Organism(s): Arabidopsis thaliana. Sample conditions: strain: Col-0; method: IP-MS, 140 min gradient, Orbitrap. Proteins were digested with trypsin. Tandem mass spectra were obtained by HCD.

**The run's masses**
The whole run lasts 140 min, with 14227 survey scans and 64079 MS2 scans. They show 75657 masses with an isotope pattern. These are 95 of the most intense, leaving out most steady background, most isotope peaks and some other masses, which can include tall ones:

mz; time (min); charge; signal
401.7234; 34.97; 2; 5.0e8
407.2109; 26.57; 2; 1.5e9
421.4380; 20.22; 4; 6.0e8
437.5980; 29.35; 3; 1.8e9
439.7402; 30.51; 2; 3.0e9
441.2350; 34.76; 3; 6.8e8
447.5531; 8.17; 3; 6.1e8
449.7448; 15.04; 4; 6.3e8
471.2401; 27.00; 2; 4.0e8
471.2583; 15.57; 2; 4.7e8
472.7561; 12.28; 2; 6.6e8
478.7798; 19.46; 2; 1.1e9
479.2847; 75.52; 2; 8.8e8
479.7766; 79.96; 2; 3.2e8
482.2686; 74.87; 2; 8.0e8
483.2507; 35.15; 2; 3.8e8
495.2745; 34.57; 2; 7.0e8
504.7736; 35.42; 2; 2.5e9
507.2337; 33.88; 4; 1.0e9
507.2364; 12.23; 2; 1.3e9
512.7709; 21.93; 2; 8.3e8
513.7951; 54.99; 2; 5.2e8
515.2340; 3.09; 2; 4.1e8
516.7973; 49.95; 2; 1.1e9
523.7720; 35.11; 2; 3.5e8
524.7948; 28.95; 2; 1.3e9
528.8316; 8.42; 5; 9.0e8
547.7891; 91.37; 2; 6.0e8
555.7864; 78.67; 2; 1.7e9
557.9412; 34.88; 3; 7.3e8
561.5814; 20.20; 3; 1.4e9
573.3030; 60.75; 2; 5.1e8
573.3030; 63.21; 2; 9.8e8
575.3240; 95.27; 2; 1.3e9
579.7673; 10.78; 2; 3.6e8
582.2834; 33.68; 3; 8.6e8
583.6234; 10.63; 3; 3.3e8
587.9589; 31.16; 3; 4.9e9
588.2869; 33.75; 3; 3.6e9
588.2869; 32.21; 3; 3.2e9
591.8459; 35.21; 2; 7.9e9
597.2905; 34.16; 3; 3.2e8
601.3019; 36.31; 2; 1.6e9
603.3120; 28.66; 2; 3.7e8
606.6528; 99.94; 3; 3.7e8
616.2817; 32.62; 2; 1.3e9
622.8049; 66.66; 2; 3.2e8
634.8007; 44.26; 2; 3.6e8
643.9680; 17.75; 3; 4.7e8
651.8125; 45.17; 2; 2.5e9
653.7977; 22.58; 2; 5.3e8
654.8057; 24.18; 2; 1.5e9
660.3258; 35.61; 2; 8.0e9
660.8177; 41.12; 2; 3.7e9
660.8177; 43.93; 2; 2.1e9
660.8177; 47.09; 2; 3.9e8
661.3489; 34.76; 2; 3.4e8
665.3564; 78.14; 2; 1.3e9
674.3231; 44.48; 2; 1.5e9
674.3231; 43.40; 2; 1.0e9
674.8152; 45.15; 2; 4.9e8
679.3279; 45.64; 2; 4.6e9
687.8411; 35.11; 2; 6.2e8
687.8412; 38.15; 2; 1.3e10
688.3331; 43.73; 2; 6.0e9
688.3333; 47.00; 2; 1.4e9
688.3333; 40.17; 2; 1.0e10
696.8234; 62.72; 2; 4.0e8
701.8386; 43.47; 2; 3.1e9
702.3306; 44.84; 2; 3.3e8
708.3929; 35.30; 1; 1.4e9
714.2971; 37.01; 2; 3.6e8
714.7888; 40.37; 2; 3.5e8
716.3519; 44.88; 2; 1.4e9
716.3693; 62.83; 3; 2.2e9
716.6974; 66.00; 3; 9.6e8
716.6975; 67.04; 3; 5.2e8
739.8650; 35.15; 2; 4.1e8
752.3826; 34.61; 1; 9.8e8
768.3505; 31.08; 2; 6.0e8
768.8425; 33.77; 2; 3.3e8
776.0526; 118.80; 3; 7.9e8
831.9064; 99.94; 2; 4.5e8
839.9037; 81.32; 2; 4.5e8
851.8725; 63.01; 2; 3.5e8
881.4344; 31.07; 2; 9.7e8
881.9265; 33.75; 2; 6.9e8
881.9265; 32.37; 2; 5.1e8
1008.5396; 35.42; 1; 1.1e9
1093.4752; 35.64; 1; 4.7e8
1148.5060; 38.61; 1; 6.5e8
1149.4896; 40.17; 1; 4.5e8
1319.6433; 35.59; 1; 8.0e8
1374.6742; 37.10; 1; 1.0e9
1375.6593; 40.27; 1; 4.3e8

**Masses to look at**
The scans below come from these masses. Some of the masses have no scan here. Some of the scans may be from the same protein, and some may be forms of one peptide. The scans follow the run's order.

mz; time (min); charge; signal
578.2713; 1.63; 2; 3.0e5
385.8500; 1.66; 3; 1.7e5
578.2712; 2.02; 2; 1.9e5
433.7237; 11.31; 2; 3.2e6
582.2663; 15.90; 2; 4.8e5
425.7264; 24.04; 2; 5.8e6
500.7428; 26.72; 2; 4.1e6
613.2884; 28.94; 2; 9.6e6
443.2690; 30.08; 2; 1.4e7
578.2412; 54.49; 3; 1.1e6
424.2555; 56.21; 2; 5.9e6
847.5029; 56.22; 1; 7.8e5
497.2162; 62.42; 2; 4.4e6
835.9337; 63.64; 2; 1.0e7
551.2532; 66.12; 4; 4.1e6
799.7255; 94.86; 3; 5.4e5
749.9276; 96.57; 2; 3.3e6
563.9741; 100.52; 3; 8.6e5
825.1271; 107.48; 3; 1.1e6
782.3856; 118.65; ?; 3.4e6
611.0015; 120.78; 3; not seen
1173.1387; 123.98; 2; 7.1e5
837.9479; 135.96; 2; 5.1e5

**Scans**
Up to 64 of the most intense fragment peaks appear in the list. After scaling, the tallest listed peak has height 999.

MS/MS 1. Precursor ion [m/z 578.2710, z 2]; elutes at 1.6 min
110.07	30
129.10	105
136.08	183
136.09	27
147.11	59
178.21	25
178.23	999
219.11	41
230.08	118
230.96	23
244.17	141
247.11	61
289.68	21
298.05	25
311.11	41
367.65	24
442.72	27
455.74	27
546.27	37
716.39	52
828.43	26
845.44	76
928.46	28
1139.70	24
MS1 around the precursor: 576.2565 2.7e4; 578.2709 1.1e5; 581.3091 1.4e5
Interpreted peaks:
129.10 → y1-H2O
136.08 → imm(Y)
147.11 → y1
244.17 → y2
247.11 → b2-CH4SO
311.11 → b2
546.27 → prec-CH4SO++
716.39 → y6
845.44 → y7
Plausible peptides:
#1 YM[Oxidation]EENTKPK [very strong, 99%]
From: Calcineurin-binding protein 1 (CABIN1, F4JV59)

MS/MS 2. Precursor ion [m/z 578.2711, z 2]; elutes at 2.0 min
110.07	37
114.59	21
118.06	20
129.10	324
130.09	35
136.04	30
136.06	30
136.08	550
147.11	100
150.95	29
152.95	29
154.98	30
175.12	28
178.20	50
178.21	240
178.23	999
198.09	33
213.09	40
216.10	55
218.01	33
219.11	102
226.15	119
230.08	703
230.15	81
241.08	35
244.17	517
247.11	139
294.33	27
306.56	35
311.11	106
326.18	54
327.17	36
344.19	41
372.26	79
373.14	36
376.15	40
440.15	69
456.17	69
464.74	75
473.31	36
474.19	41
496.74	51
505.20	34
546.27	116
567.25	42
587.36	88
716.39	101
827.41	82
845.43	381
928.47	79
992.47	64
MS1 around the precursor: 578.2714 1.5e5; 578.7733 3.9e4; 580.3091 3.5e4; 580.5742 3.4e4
The same precursor as scan 1 and at about the same time. The peaks in common include that scan's b2, y1, y2, y6 and y7.
Interpreted peaks:
129.10 → y1-H2O
130.09 → y1-NH3
136.08 → imm(Y)
147.11 → y1
226.15 → y2-H2O
244.17 → y2
247.11 → b2-CH4SO
311.11 → b2
326.18 → int(NTK-H2O)
344.19 → int(NTK)
372.26 → y3
373.14 → int(EEN)
376.15 → b3-CH4SO
440.15 → b3
464.74 → y8-CH4SO++
473.31 → y4
474.19 → int(EENT)
496.74 → y8++
546.27 → prec-CH4SO++
587.36 → y5
716.39 → y6
827.41 → y7-H2O
845.43 → y7
928.47 → y8-CH4SO
992.47 → y8
Plausible peptides:
#1 YM[Oxidation]EENTKPK [very strong, 99%]
From: Calcineurin-binding protein 1 (CABIN1, F4JV59)

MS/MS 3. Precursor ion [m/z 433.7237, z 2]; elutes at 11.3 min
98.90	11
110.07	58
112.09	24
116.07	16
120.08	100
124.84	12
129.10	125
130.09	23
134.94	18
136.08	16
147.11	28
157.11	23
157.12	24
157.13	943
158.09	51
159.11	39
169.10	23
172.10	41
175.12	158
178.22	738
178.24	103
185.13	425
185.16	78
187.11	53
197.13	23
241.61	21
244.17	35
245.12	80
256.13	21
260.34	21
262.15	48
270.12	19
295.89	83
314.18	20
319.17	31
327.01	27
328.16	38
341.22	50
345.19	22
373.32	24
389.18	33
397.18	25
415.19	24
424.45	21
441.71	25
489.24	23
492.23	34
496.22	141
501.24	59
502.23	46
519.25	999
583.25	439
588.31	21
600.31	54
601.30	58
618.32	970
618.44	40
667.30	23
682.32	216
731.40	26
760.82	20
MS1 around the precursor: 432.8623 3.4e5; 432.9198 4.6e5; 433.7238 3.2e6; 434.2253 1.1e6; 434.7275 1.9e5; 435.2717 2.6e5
Interpreted peaks:
112.09 → imm(R-NH3)
157.13 → a2
158.09 → y1-NH3
175.12 → y1
185.13 → b2
245.12 → y2-NH3
262.15 → y2
345.19 → y3-CH4SO
496.22 → y4
519.25 → y5-CH4SO
583.25 → y5
618.32 → y6-CH4SO
682.32 → y6
Plausible peptides:
#1 ALVSSM[Oxidation]SR [very strong, 98%]
From: Calcineurin-binding protein 1 (CABIN1, F4JV59)

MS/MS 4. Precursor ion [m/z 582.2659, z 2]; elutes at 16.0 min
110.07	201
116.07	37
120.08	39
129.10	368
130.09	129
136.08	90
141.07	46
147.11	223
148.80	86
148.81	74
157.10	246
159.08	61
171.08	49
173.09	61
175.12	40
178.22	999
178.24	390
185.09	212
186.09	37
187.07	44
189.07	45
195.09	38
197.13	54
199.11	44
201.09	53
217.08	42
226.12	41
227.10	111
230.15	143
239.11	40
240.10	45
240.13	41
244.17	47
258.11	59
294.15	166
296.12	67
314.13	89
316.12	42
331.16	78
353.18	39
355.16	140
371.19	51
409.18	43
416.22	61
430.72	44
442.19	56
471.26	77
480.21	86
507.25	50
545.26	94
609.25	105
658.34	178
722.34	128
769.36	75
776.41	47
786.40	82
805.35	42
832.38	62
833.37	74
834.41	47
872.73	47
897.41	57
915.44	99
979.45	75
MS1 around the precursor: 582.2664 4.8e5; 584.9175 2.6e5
Interpreted peaks:
129.10 → y1-H2O
130.09 → y1-NH3
147.11 → y1
157.10 → a2
185.09 → b2
186.09 → b2 isotope
230.15 → y2-CH4SO
294.15 → y2
296.12 → b3-H2O
314.13 → b3
353.18 → int(EQI-H2O)
355.16 → int(PEQ)
371.19 → int(EQI)
409.18 → y3
416.22 → y4-CH4SO
442.19 → b4
480.21 → y4
545.26 → y5-CH4SO
609.25 → y5
658.34 → y6-CH4SO
722.34 → y6
786.40 → y7-CH4SO
832.38 → y7-H2O
833.37 → y7-NH3
915.44 → y8-CH4SO
979.45 → y8
Plausible peptides:
#1 SPEQIEADM[Oxidation]K [very strong, 99%]
From: ATP-dependent Clp protease proteolytic subunit-related protein 4, chloroplastic (CLPR4, Q8LB10)

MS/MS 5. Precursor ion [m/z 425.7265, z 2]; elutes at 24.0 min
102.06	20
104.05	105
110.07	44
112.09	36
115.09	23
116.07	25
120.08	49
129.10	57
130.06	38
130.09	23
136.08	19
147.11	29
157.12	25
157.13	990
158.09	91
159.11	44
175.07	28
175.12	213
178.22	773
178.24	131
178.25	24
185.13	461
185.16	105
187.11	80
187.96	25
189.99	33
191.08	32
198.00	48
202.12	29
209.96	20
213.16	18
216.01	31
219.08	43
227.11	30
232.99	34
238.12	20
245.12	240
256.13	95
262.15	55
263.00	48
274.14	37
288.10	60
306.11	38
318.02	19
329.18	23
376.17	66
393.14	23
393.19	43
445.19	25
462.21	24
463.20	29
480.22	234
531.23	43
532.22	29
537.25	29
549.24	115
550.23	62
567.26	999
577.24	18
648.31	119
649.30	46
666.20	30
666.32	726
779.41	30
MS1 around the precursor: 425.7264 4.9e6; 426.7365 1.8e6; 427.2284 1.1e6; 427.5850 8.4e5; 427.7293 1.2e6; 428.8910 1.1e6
Relative to scan 3, this peptide measures about 15.99 Da lighter. The peaks in common include that scan's b2, y1 and y2. Moved by the same mass: that scan's y4 to 480.22, y5 to 567.26, y6 to 666.32.
Interpreted peaks:
104.05 → imm(M)
112.09 → imm(R-NH3)
157.13 → a2
158.09 → y1-NH3
159.11 → int(VS-CO)
175.07 → int(SS)
175.12 → y1
185.13 → b2
185.16 → int(LV-CO)
187.11 → int(VS)
191.08 → int(SM-CO)
213.16 → int(LV)
219.08 → int(SM)
245.12 → y2-NH3
256.13 → int(VSS-H2O)
262.15 → y2
274.14 → int(VSS)
288.10 → int(SSM-H2O)
306.11 → int(SSM)
376.17 → y3-NH3
393.14 → int(SSMS)
393.19 → y3
462.21 → y4-H2O
463.20 → y4-NH3
480.22 → y4
549.24 → y5-H2O
550.23 → y5-NH3
567.26 → y5
648.31 → y6-H2O
666.32 → y6
779.41 → y7
Plausible peptides:
#1 ALVSSMSR [very strong, 99%]
From: Calcineurin-binding protein 1 (CABIN1, F4JV59)

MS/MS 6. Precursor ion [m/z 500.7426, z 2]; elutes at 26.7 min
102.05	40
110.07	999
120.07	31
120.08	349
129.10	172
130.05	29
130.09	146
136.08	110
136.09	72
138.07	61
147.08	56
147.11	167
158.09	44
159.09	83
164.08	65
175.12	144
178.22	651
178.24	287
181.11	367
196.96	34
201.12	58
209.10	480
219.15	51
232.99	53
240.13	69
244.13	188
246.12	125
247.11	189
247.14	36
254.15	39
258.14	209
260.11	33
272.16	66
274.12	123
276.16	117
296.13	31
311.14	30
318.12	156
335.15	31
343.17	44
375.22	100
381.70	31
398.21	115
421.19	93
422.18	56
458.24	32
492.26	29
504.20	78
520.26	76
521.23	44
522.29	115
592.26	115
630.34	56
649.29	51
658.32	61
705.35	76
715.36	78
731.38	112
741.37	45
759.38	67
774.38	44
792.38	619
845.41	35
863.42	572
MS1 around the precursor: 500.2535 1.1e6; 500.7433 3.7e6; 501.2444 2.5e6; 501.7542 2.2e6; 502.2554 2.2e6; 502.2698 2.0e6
Interpreted peaks:
110.07 → imm(H)
158.09 → y1-NH3
159.09 → imm(W)
175.12 → y1
181.11 → a2
201.12 → int(SL)
209.10 → b2
254.15 → int(ASL-H2O)
272.16 → int(ASL)
296.13 → b3
318.12 → y2-NH3
335.15 → y2
458.24 → int(SLAW)
504.20 → y3-NH3
521.23 → y3
592.26 → y4
705.35 → y5
774.38 → y6-H2O
792.38 → y6
845.41 → y7-H2O
863.42 → y7
Plausible peptides:
#1 HASLAWC[Carbamidomethyl]R [very strong, 99%]
From: Calcineurin-binding protein 1 (CABIN1, F4JV59)

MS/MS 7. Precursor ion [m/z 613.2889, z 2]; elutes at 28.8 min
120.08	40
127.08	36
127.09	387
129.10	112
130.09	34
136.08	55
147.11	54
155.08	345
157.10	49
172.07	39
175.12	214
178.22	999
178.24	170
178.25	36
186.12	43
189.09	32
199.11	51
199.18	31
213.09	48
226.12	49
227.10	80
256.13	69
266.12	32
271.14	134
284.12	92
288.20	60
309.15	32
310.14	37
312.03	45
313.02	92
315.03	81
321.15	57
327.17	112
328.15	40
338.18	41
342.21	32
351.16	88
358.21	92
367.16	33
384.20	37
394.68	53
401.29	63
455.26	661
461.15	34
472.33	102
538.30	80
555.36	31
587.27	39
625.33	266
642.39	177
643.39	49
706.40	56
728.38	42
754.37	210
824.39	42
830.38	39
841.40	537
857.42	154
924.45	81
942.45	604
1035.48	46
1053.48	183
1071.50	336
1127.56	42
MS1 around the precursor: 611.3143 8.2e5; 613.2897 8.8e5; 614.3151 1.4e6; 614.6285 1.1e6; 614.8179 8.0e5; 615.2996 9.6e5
Interpreted peaks:
127.09 → a2
136.08 → imm(Y)
155.08 → b2
175.12 → y1
189.09 → int(TS)
199.11 → int(PE-CO)
227.10 → int(PE)
256.13 → a3
266.12 → b3-H2O
284.12 → b3
321.15 → y2-NH3
328.15 → int(PET)
338.18 → y2
367.16 → b4-H2O
538.30 → y4
625.33 → y5
754.37 → y6
841.40 → y7
924.45 → y8-H2O
942.45 → y8
1053.48 → y9-H2O
1071.50 → y9
Plausible peptides:
#1 GPETSESSLYR [very strong, 99%]
From: Calcineurin-binding protein 1 (CABIN1, F4JV59)

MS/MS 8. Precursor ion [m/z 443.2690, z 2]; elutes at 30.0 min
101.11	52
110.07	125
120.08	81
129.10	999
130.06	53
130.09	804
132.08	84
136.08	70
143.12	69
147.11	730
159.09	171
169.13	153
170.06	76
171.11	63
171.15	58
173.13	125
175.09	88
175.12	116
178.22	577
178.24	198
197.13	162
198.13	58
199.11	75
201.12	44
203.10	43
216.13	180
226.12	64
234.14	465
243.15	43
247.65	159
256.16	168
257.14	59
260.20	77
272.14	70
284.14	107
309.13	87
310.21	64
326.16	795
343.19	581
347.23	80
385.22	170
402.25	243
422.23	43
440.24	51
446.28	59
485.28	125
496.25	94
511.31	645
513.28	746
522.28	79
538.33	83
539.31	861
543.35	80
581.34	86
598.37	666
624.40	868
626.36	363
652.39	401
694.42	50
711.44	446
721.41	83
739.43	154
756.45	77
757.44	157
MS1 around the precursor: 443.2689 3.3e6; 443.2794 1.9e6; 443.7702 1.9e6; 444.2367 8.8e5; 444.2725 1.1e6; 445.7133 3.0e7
Interpreted peaks:
101.11 → imm(K)
129.10 → y1-H2O
130.09 → y1-NH3
147.11 → y1
159.09 → imm(W)
216.13 → y2-H2O
234.14 → y2
310.21 → int(PVL)
326.16 → b2-NH3
343.19 → b2
347.23 → y3
422.23 → b3-H2O
440.24 → b3
511.31 → a4
522.28 → b4-NH3
539.31 → b4
543.35 → y5
624.40 → a5
652.39 → b5
721.41 → b6-H2O
739.43 → b6
Plausible peptides:
#1 WRPVLSK [very strong, 99%]
From: Calcineurin-binding protein 1 (CABIN1, F4JV59)

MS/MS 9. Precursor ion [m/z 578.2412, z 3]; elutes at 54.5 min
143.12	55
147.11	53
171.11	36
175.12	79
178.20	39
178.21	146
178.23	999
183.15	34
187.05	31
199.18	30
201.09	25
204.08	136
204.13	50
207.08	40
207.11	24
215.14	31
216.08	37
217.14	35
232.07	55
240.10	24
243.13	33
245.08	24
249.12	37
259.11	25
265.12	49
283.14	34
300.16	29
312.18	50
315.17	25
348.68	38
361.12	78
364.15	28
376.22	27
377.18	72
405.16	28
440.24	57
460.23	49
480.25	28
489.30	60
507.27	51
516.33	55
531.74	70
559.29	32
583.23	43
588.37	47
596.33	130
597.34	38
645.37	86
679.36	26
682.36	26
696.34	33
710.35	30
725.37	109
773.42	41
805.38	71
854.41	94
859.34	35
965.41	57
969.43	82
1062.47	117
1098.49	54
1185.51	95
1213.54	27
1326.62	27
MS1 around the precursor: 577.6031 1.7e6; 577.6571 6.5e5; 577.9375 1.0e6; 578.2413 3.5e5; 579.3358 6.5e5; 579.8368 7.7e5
Interpreted peaks:
147.11 → y1
204.08 → a2
204.13 → y2
232.07 → b2
315.17 → y3-H2O
361.12 → b3
480.25 → y4
531.74 → y9++
805.38 → y7
965.41 → y8
1062.47 → y9
Plausible peptides:
#1 C[Carbamidomethyl]AEYFPC[Carbamidomethyl]STHFEGK [very strong, 99%]
From: N-terminal acetyltransferase A complex auxiliary subunit NAA15 (NAA15, Q8VZM1)
Probable second peptide in the scan: VGIEFSEDEEGVQHR (3+), giving y1 175.12, y2 312.18, y3 440.24, y5 596.33, y6 725.37, y7 854.41, y8 969.43, y9 1098.49, y10 1185.51

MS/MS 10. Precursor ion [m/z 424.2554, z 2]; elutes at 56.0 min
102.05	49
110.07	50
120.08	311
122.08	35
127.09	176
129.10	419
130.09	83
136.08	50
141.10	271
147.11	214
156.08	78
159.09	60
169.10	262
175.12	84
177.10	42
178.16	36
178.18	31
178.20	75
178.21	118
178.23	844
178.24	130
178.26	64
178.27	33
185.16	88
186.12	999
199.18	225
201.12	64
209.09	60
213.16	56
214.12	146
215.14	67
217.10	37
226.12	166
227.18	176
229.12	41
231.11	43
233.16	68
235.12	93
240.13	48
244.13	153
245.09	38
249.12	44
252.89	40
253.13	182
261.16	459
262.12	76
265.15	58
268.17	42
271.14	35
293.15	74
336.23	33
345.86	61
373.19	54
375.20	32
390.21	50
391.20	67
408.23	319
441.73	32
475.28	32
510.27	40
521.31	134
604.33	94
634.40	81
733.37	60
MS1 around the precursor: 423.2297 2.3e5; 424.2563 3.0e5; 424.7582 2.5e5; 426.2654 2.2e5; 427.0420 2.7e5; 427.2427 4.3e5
Interpreted peaks:
120.08 → imm(F)
129.10 → y1-H2O
130.09 → y1-NH3
147.11 → y1
186.12 → a2
214.12 → b2
244.13 → y2-NH3
261.16 → y2
375.20 → int(IFN)
390.21 → y3-H2O
391.20 → y3-NH3
408.23 → y3
521.31 → y4
634.40 → y5
Plausible peptides:
#1 NVLIFNK [very strong, 99%]
From: Calcineurin-binding protein 1 (CABIN1, F4JV59)

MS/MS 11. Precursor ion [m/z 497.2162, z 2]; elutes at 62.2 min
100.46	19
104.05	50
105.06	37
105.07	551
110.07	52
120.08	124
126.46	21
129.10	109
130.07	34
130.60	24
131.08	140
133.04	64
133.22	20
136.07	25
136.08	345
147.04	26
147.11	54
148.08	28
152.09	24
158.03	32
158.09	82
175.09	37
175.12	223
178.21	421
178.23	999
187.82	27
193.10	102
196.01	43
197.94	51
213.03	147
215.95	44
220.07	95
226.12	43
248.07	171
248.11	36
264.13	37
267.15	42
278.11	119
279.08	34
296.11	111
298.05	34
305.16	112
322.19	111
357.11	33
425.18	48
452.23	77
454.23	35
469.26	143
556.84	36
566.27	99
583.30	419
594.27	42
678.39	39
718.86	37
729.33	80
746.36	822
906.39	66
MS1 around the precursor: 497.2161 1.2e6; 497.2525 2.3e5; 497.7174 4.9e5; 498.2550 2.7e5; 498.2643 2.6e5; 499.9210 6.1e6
Interpreted peaks:
120.08 → imm(F)
133.04 → imm(C(cam))
136.08 → imm(Y)
158.09 → y1-NH3
175.12 → y1
220.07 → a2
248.07 → b2
278.11 → int(YN)
305.16 → y2-NH3
322.19 → y2
425.18 → int(YNF)
452.23 → y3-NH3
469.26 → y3
566.27 → y4-NH3
583.30 → y4
729.33 → y5-NH3
746.36 → y5
906.39 → y6
Plausible peptides:
#1 SC[Carbamidomethyl]YNFFR [very strong, 99%]
From: Calcineurin-binding protein 1 (CABIN1, F4JV59)

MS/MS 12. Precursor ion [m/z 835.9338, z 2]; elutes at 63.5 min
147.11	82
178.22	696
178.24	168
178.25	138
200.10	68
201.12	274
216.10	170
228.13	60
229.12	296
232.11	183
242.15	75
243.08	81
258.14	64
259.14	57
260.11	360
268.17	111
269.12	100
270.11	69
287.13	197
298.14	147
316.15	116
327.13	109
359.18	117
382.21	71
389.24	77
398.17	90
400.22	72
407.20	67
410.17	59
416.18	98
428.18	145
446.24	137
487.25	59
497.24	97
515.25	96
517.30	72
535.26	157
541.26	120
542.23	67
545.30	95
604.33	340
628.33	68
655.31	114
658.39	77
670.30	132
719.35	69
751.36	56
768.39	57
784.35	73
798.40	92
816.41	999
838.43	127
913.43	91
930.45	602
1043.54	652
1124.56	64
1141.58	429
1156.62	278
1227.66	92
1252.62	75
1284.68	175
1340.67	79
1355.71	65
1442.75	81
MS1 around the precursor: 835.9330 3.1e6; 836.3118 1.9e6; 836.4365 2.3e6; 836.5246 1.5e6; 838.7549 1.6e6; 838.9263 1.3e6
Interpreted peaks:
147.11 → y1
200.10 → int(AGA)
201.12 → a2
216.10 → int(SQ)
228.13 → int(IN)
229.12 → b2
242.15 → int(QL)
258.14 → y2-H2O
287.13 → int(SAGA)
298.14 → b3-H2O
316.15 → b3
327.13 → int(NPD)
389.24 → y3
428.18 → int(PDSQ)
487.25 → a6
497.24 → b6-H2O
515.25 → b6
517.30 → y4
541.26 → int(PDSQL)
604.33 → y5
628.33 → b7
670.30 → int(PDSQLE)
719.35 → y6
798.40 → y7-H2O
816.41 → y7
838.43 → b9-NH3
913.43 → y8-NH3
930.45 → y8
1043.54 → y9
1156.62 → y10
1227.66 → y11
1284.68 → y12
1355.71 → y13
1442.75 → y14
Plausible peptides:
#1 VESAGAIINPDSQLEK [very strong, 99%]
From: Calcineurin-binding protein 1 (CABIN1, F4JV59)

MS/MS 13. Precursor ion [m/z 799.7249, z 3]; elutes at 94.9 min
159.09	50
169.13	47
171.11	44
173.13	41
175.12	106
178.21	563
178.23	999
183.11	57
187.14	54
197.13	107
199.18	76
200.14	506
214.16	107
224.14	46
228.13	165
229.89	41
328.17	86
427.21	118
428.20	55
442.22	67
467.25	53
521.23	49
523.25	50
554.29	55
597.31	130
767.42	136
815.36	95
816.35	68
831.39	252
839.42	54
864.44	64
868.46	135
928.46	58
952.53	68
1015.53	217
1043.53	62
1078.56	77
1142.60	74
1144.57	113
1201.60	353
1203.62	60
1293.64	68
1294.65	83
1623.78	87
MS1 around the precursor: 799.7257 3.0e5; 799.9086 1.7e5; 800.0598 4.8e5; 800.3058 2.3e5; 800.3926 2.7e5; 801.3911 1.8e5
Interpreted peaks: no assignments
Plausible peptides: no peptide assigned

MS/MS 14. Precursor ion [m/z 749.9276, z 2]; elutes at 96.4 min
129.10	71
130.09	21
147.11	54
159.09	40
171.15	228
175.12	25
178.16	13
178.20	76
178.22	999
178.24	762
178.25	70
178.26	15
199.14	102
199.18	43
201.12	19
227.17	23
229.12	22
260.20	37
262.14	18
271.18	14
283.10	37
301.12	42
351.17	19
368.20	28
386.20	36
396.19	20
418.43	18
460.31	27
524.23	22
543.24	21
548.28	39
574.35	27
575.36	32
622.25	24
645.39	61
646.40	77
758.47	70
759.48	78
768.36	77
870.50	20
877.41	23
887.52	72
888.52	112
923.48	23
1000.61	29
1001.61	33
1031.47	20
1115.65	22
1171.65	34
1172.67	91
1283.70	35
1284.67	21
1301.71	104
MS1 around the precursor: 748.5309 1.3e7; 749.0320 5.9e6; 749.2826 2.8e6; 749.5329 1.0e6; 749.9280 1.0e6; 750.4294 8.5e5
Interpreted peaks:
129.10 → y1-H2O
130.09 → y1-NH3
147.11 → y1
171.15 → a2
199.14 → b2
260.20 → y2
283.10 → int(EGN-H2O)
301.12 → int(EGN)
386.20 → int(IANS)
460.31 → y4
574.35 → y5
645.39 → y6
758.47 → y7
870.50 → y8-NH3
887.52 → y8
1000.61 → y9
1171.65 → y11
Plausible peptides:
#1 VVEGNLEIANSLLK [very strong, 99%]
From: Calcineurin-binding protein 1 (CABIN1, F4JV59)

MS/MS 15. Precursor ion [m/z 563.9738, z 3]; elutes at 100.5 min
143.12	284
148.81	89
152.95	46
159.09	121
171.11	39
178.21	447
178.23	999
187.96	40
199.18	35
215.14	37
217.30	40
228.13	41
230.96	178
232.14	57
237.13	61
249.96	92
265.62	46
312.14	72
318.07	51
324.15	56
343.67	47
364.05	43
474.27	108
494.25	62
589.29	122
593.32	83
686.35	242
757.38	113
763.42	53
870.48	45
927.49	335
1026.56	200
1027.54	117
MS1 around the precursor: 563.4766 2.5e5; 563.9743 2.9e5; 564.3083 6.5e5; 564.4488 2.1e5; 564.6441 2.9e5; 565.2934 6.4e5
Interpreted peaks:
143.12 → a2
159.09 → imm(W)
171.11 → b2
228.13 → b3
232.14 → y2
237.13 → int(HV)
324.15 → int(WH)
343.67 → y6++
474.27 → y4
494.25 → int(GIWH)
589.29 → y5
686.35 → y6
757.38 → y7
763.42 → b7
870.48 → y8
927.49 → y9
1026.56 → y10
Plausible peptides:
#1 GIGIWHVGLAPDLEGR [very strong, 99%]
From: Protein SEH1 (SEH1, Q93VR9)

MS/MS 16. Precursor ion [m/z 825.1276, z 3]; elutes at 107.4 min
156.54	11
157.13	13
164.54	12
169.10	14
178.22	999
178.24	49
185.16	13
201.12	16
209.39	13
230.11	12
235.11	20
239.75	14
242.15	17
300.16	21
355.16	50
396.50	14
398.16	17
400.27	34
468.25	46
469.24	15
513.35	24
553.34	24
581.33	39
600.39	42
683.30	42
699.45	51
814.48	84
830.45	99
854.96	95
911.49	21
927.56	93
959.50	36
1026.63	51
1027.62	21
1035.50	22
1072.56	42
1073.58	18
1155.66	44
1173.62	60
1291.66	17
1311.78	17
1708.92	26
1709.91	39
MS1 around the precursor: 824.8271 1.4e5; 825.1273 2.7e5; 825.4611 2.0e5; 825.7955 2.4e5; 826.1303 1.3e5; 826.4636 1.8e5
Interpreted peaks:
157.13 → a2
300.16 → int(GEL)
355.16 → int(PAGE)
400.27 → y3
468.25 → int(PAGEL)
513.35 → y4
581.33 → int(PAGELL)
600.39 → y5
699.45 → y6
814.48 → y7
854.96 → y16++
911.49 → y17++
927.56 → y8
1026.63 → y9
1155.66 → y10
1311.78 → y12
1708.92 → y16
1709.91 → y16 isotope
Plausible peptides:
#1 LAPAGELLPGNEGVEVIDVSIPRK [strong, 90%]
From: Calcineurin-binding protein 1 (CABIN1, F4JV59)

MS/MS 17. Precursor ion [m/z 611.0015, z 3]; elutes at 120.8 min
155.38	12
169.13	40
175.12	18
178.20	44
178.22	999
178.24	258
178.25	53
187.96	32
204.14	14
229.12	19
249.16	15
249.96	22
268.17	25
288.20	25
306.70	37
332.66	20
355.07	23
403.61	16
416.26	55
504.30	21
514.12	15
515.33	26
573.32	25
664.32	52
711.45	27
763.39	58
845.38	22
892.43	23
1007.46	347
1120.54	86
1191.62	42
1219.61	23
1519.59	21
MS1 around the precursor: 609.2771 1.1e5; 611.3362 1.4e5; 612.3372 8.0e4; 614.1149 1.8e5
Interpreted peaks:
175.12 → y1
268.17 → int(PVA)
306.70 → y6++
332.66 → b5++
416.26 → y4
504.30 → b4
515.33 → y5
664.32 → b5
711.45 → y7
763.39 → b6
892.43 → b7
1007.46 → b8
1120.54 → b9
1191.62 → a10
1219.61 → b10
Plausible peptides:
#1 RFSLC[Carbamidomethyl]VEDLVPVAIGR [very strong, 99%]
From: Calcineurin-binding protein 1 (CABIN1, F4JV59)

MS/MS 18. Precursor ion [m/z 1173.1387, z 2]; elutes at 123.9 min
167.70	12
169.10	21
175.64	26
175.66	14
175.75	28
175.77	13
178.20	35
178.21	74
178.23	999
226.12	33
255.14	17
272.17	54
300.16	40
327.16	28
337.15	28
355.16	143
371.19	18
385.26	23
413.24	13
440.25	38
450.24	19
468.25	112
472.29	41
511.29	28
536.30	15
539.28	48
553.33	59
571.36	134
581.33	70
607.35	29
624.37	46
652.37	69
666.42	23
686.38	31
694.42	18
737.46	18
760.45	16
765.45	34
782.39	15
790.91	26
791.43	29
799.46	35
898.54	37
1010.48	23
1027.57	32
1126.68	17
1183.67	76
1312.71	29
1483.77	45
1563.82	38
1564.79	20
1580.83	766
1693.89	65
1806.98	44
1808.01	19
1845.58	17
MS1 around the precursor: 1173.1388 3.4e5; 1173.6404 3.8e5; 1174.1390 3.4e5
Relative to scan 16, the neutral mass is about 128.10 Da lighter. Shifted by that mass: scan 16's y3 to 272.17 (y2 here), y4 to 385.26 (y3 here), y5 to 472.29 (y4 here), y6 to 571.36 (y5 here), y7 to 686.38 (y6 here).
Interpreted peaks:
169.10 → int(AP)
226.12 → int(PAG)
255.14 → y2-NH3
272.17 → y2
300.16 → int(GEL)
355.16 → int(PAGE)
371.19 → int(AGEL)
385.26 → y3
468.25 → int(PAGEL)
472.29 → y4
539.28 → b6
571.36 → y5
581.33 → int(PAGELL)
624.37 → a7
652.37 → b7
686.38 → y6
765.45 → b8
790.91 → y15++
799.46 → y7
898.54 → y8
1027.57 → y9
1183.67 → y11
1312.71 → y12
1483.77 → y14
1563.82 → y15-NH3
1580.83 → y15
1693.89 → y16
1806.98 → y17
Plausible peptides:
#1 LAPAGELLPGNEGVEVIDVSIPR [very strong, 99%]
From: Calcineurin-binding protein 1 (CABIN1, F4JV59)

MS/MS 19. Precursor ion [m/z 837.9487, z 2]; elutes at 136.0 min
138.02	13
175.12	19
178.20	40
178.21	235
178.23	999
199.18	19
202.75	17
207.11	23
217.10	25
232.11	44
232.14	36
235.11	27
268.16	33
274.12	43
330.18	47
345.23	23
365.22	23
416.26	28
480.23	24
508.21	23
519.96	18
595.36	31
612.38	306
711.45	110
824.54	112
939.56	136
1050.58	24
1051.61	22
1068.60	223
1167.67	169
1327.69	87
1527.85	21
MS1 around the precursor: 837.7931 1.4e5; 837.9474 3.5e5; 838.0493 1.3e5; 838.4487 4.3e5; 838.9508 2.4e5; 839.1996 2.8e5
Compared with scan 17, this peptide measures about 156.10 Da lighter. The peaks in common include scan 17's y1, y4 and y7. Moved by the same mass: that scan's b5 to 508.21 (b4 here).
Interpreted peaks:
175.12 → y1
207.11 → a2
217.10 → b2-H2O
232.14 → y2
235.11 → b2
268.16 → int(PVA)
274.12 → int(LC[Carbamidomethyl])
330.18 → b3-H2O
345.23 → y3
416.26 → y4
480.23 → a4
508.21 → b4
595.36 → y6-NH3
612.38 → y6
711.45 → y7
824.54 → y8
939.56 → y9
1050.58 → y10-H2O
1068.60 → y10
1167.67 → y11
1327.69 → y12
Plausible peptides:
#1 FSLC[Carbamidomethyl]VEDLVPVAIGR [very strong, 99%]
From: Calcineurin-binding protein 1 (CABIN1, F4JV59)

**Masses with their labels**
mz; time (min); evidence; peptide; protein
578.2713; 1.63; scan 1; YM[Oxidation]EENTKPK; CABIN1
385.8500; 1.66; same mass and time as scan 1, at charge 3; YM[Oxidation]EENTKPK; CABIN1
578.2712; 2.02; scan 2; YM[Oxidation]EENTKPK; CABIN1
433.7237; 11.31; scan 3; ALVSSM[Oxidation]SR; CABIN1
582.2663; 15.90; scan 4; SPEQIEADM[Oxidation]K; CLPR4
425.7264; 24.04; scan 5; ALVSSMSR; CABIN1
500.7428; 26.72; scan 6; HASLAWC[Carbamidomethyl]R; CABIN1
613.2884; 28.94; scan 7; GPETSESSLYR; CABIN1
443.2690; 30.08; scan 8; WRPVLSK; CABIN1
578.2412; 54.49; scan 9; C[Carbamidomethyl]AEYFPC[Carbamidomethyl]STHFEGK; NAA15
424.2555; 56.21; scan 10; NVLIFNK; CABIN1
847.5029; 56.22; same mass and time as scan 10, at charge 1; NVLIFNK; CABIN1
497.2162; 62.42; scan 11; SC[Carbamidomethyl]YNFFR; CABIN1
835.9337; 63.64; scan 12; VESAGAIINPDSQLEK; CABIN1
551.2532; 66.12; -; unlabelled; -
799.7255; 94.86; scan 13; unlabelled; -
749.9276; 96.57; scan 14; VVEGNLEIANSLLK; CABIN1
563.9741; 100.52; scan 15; GIGIWHVGLAPDLEGR; SEH1
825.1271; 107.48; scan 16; LAPAGELLPGNEGVEVIDVSIPRK; CABIN1
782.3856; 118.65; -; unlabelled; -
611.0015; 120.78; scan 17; RFSLC[Carbamidomethyl]VEDLVPVAIGR; CABIN1
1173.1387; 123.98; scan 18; LAPAGELLPGNEGVEVIDVSIPR; CABIN1
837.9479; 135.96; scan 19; FSLC[Carbamidomethyl]VEDLVPVAIGR; CABIN1

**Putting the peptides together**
- Scans 1, 2, 3, 5, 6, 7, 8, 10, 11, 12, 14, 16, 17, 18 and 19: 13 peptides of Calcineurin-binding protein 1 (CABIN1, F4JV59). These scans cover residues 1515-1530, 1534-1557, 1580-1590, 1635-1642, 1704-1710, 1713-1740, 1760-1783 and 1805-1813 of its 1863 residues.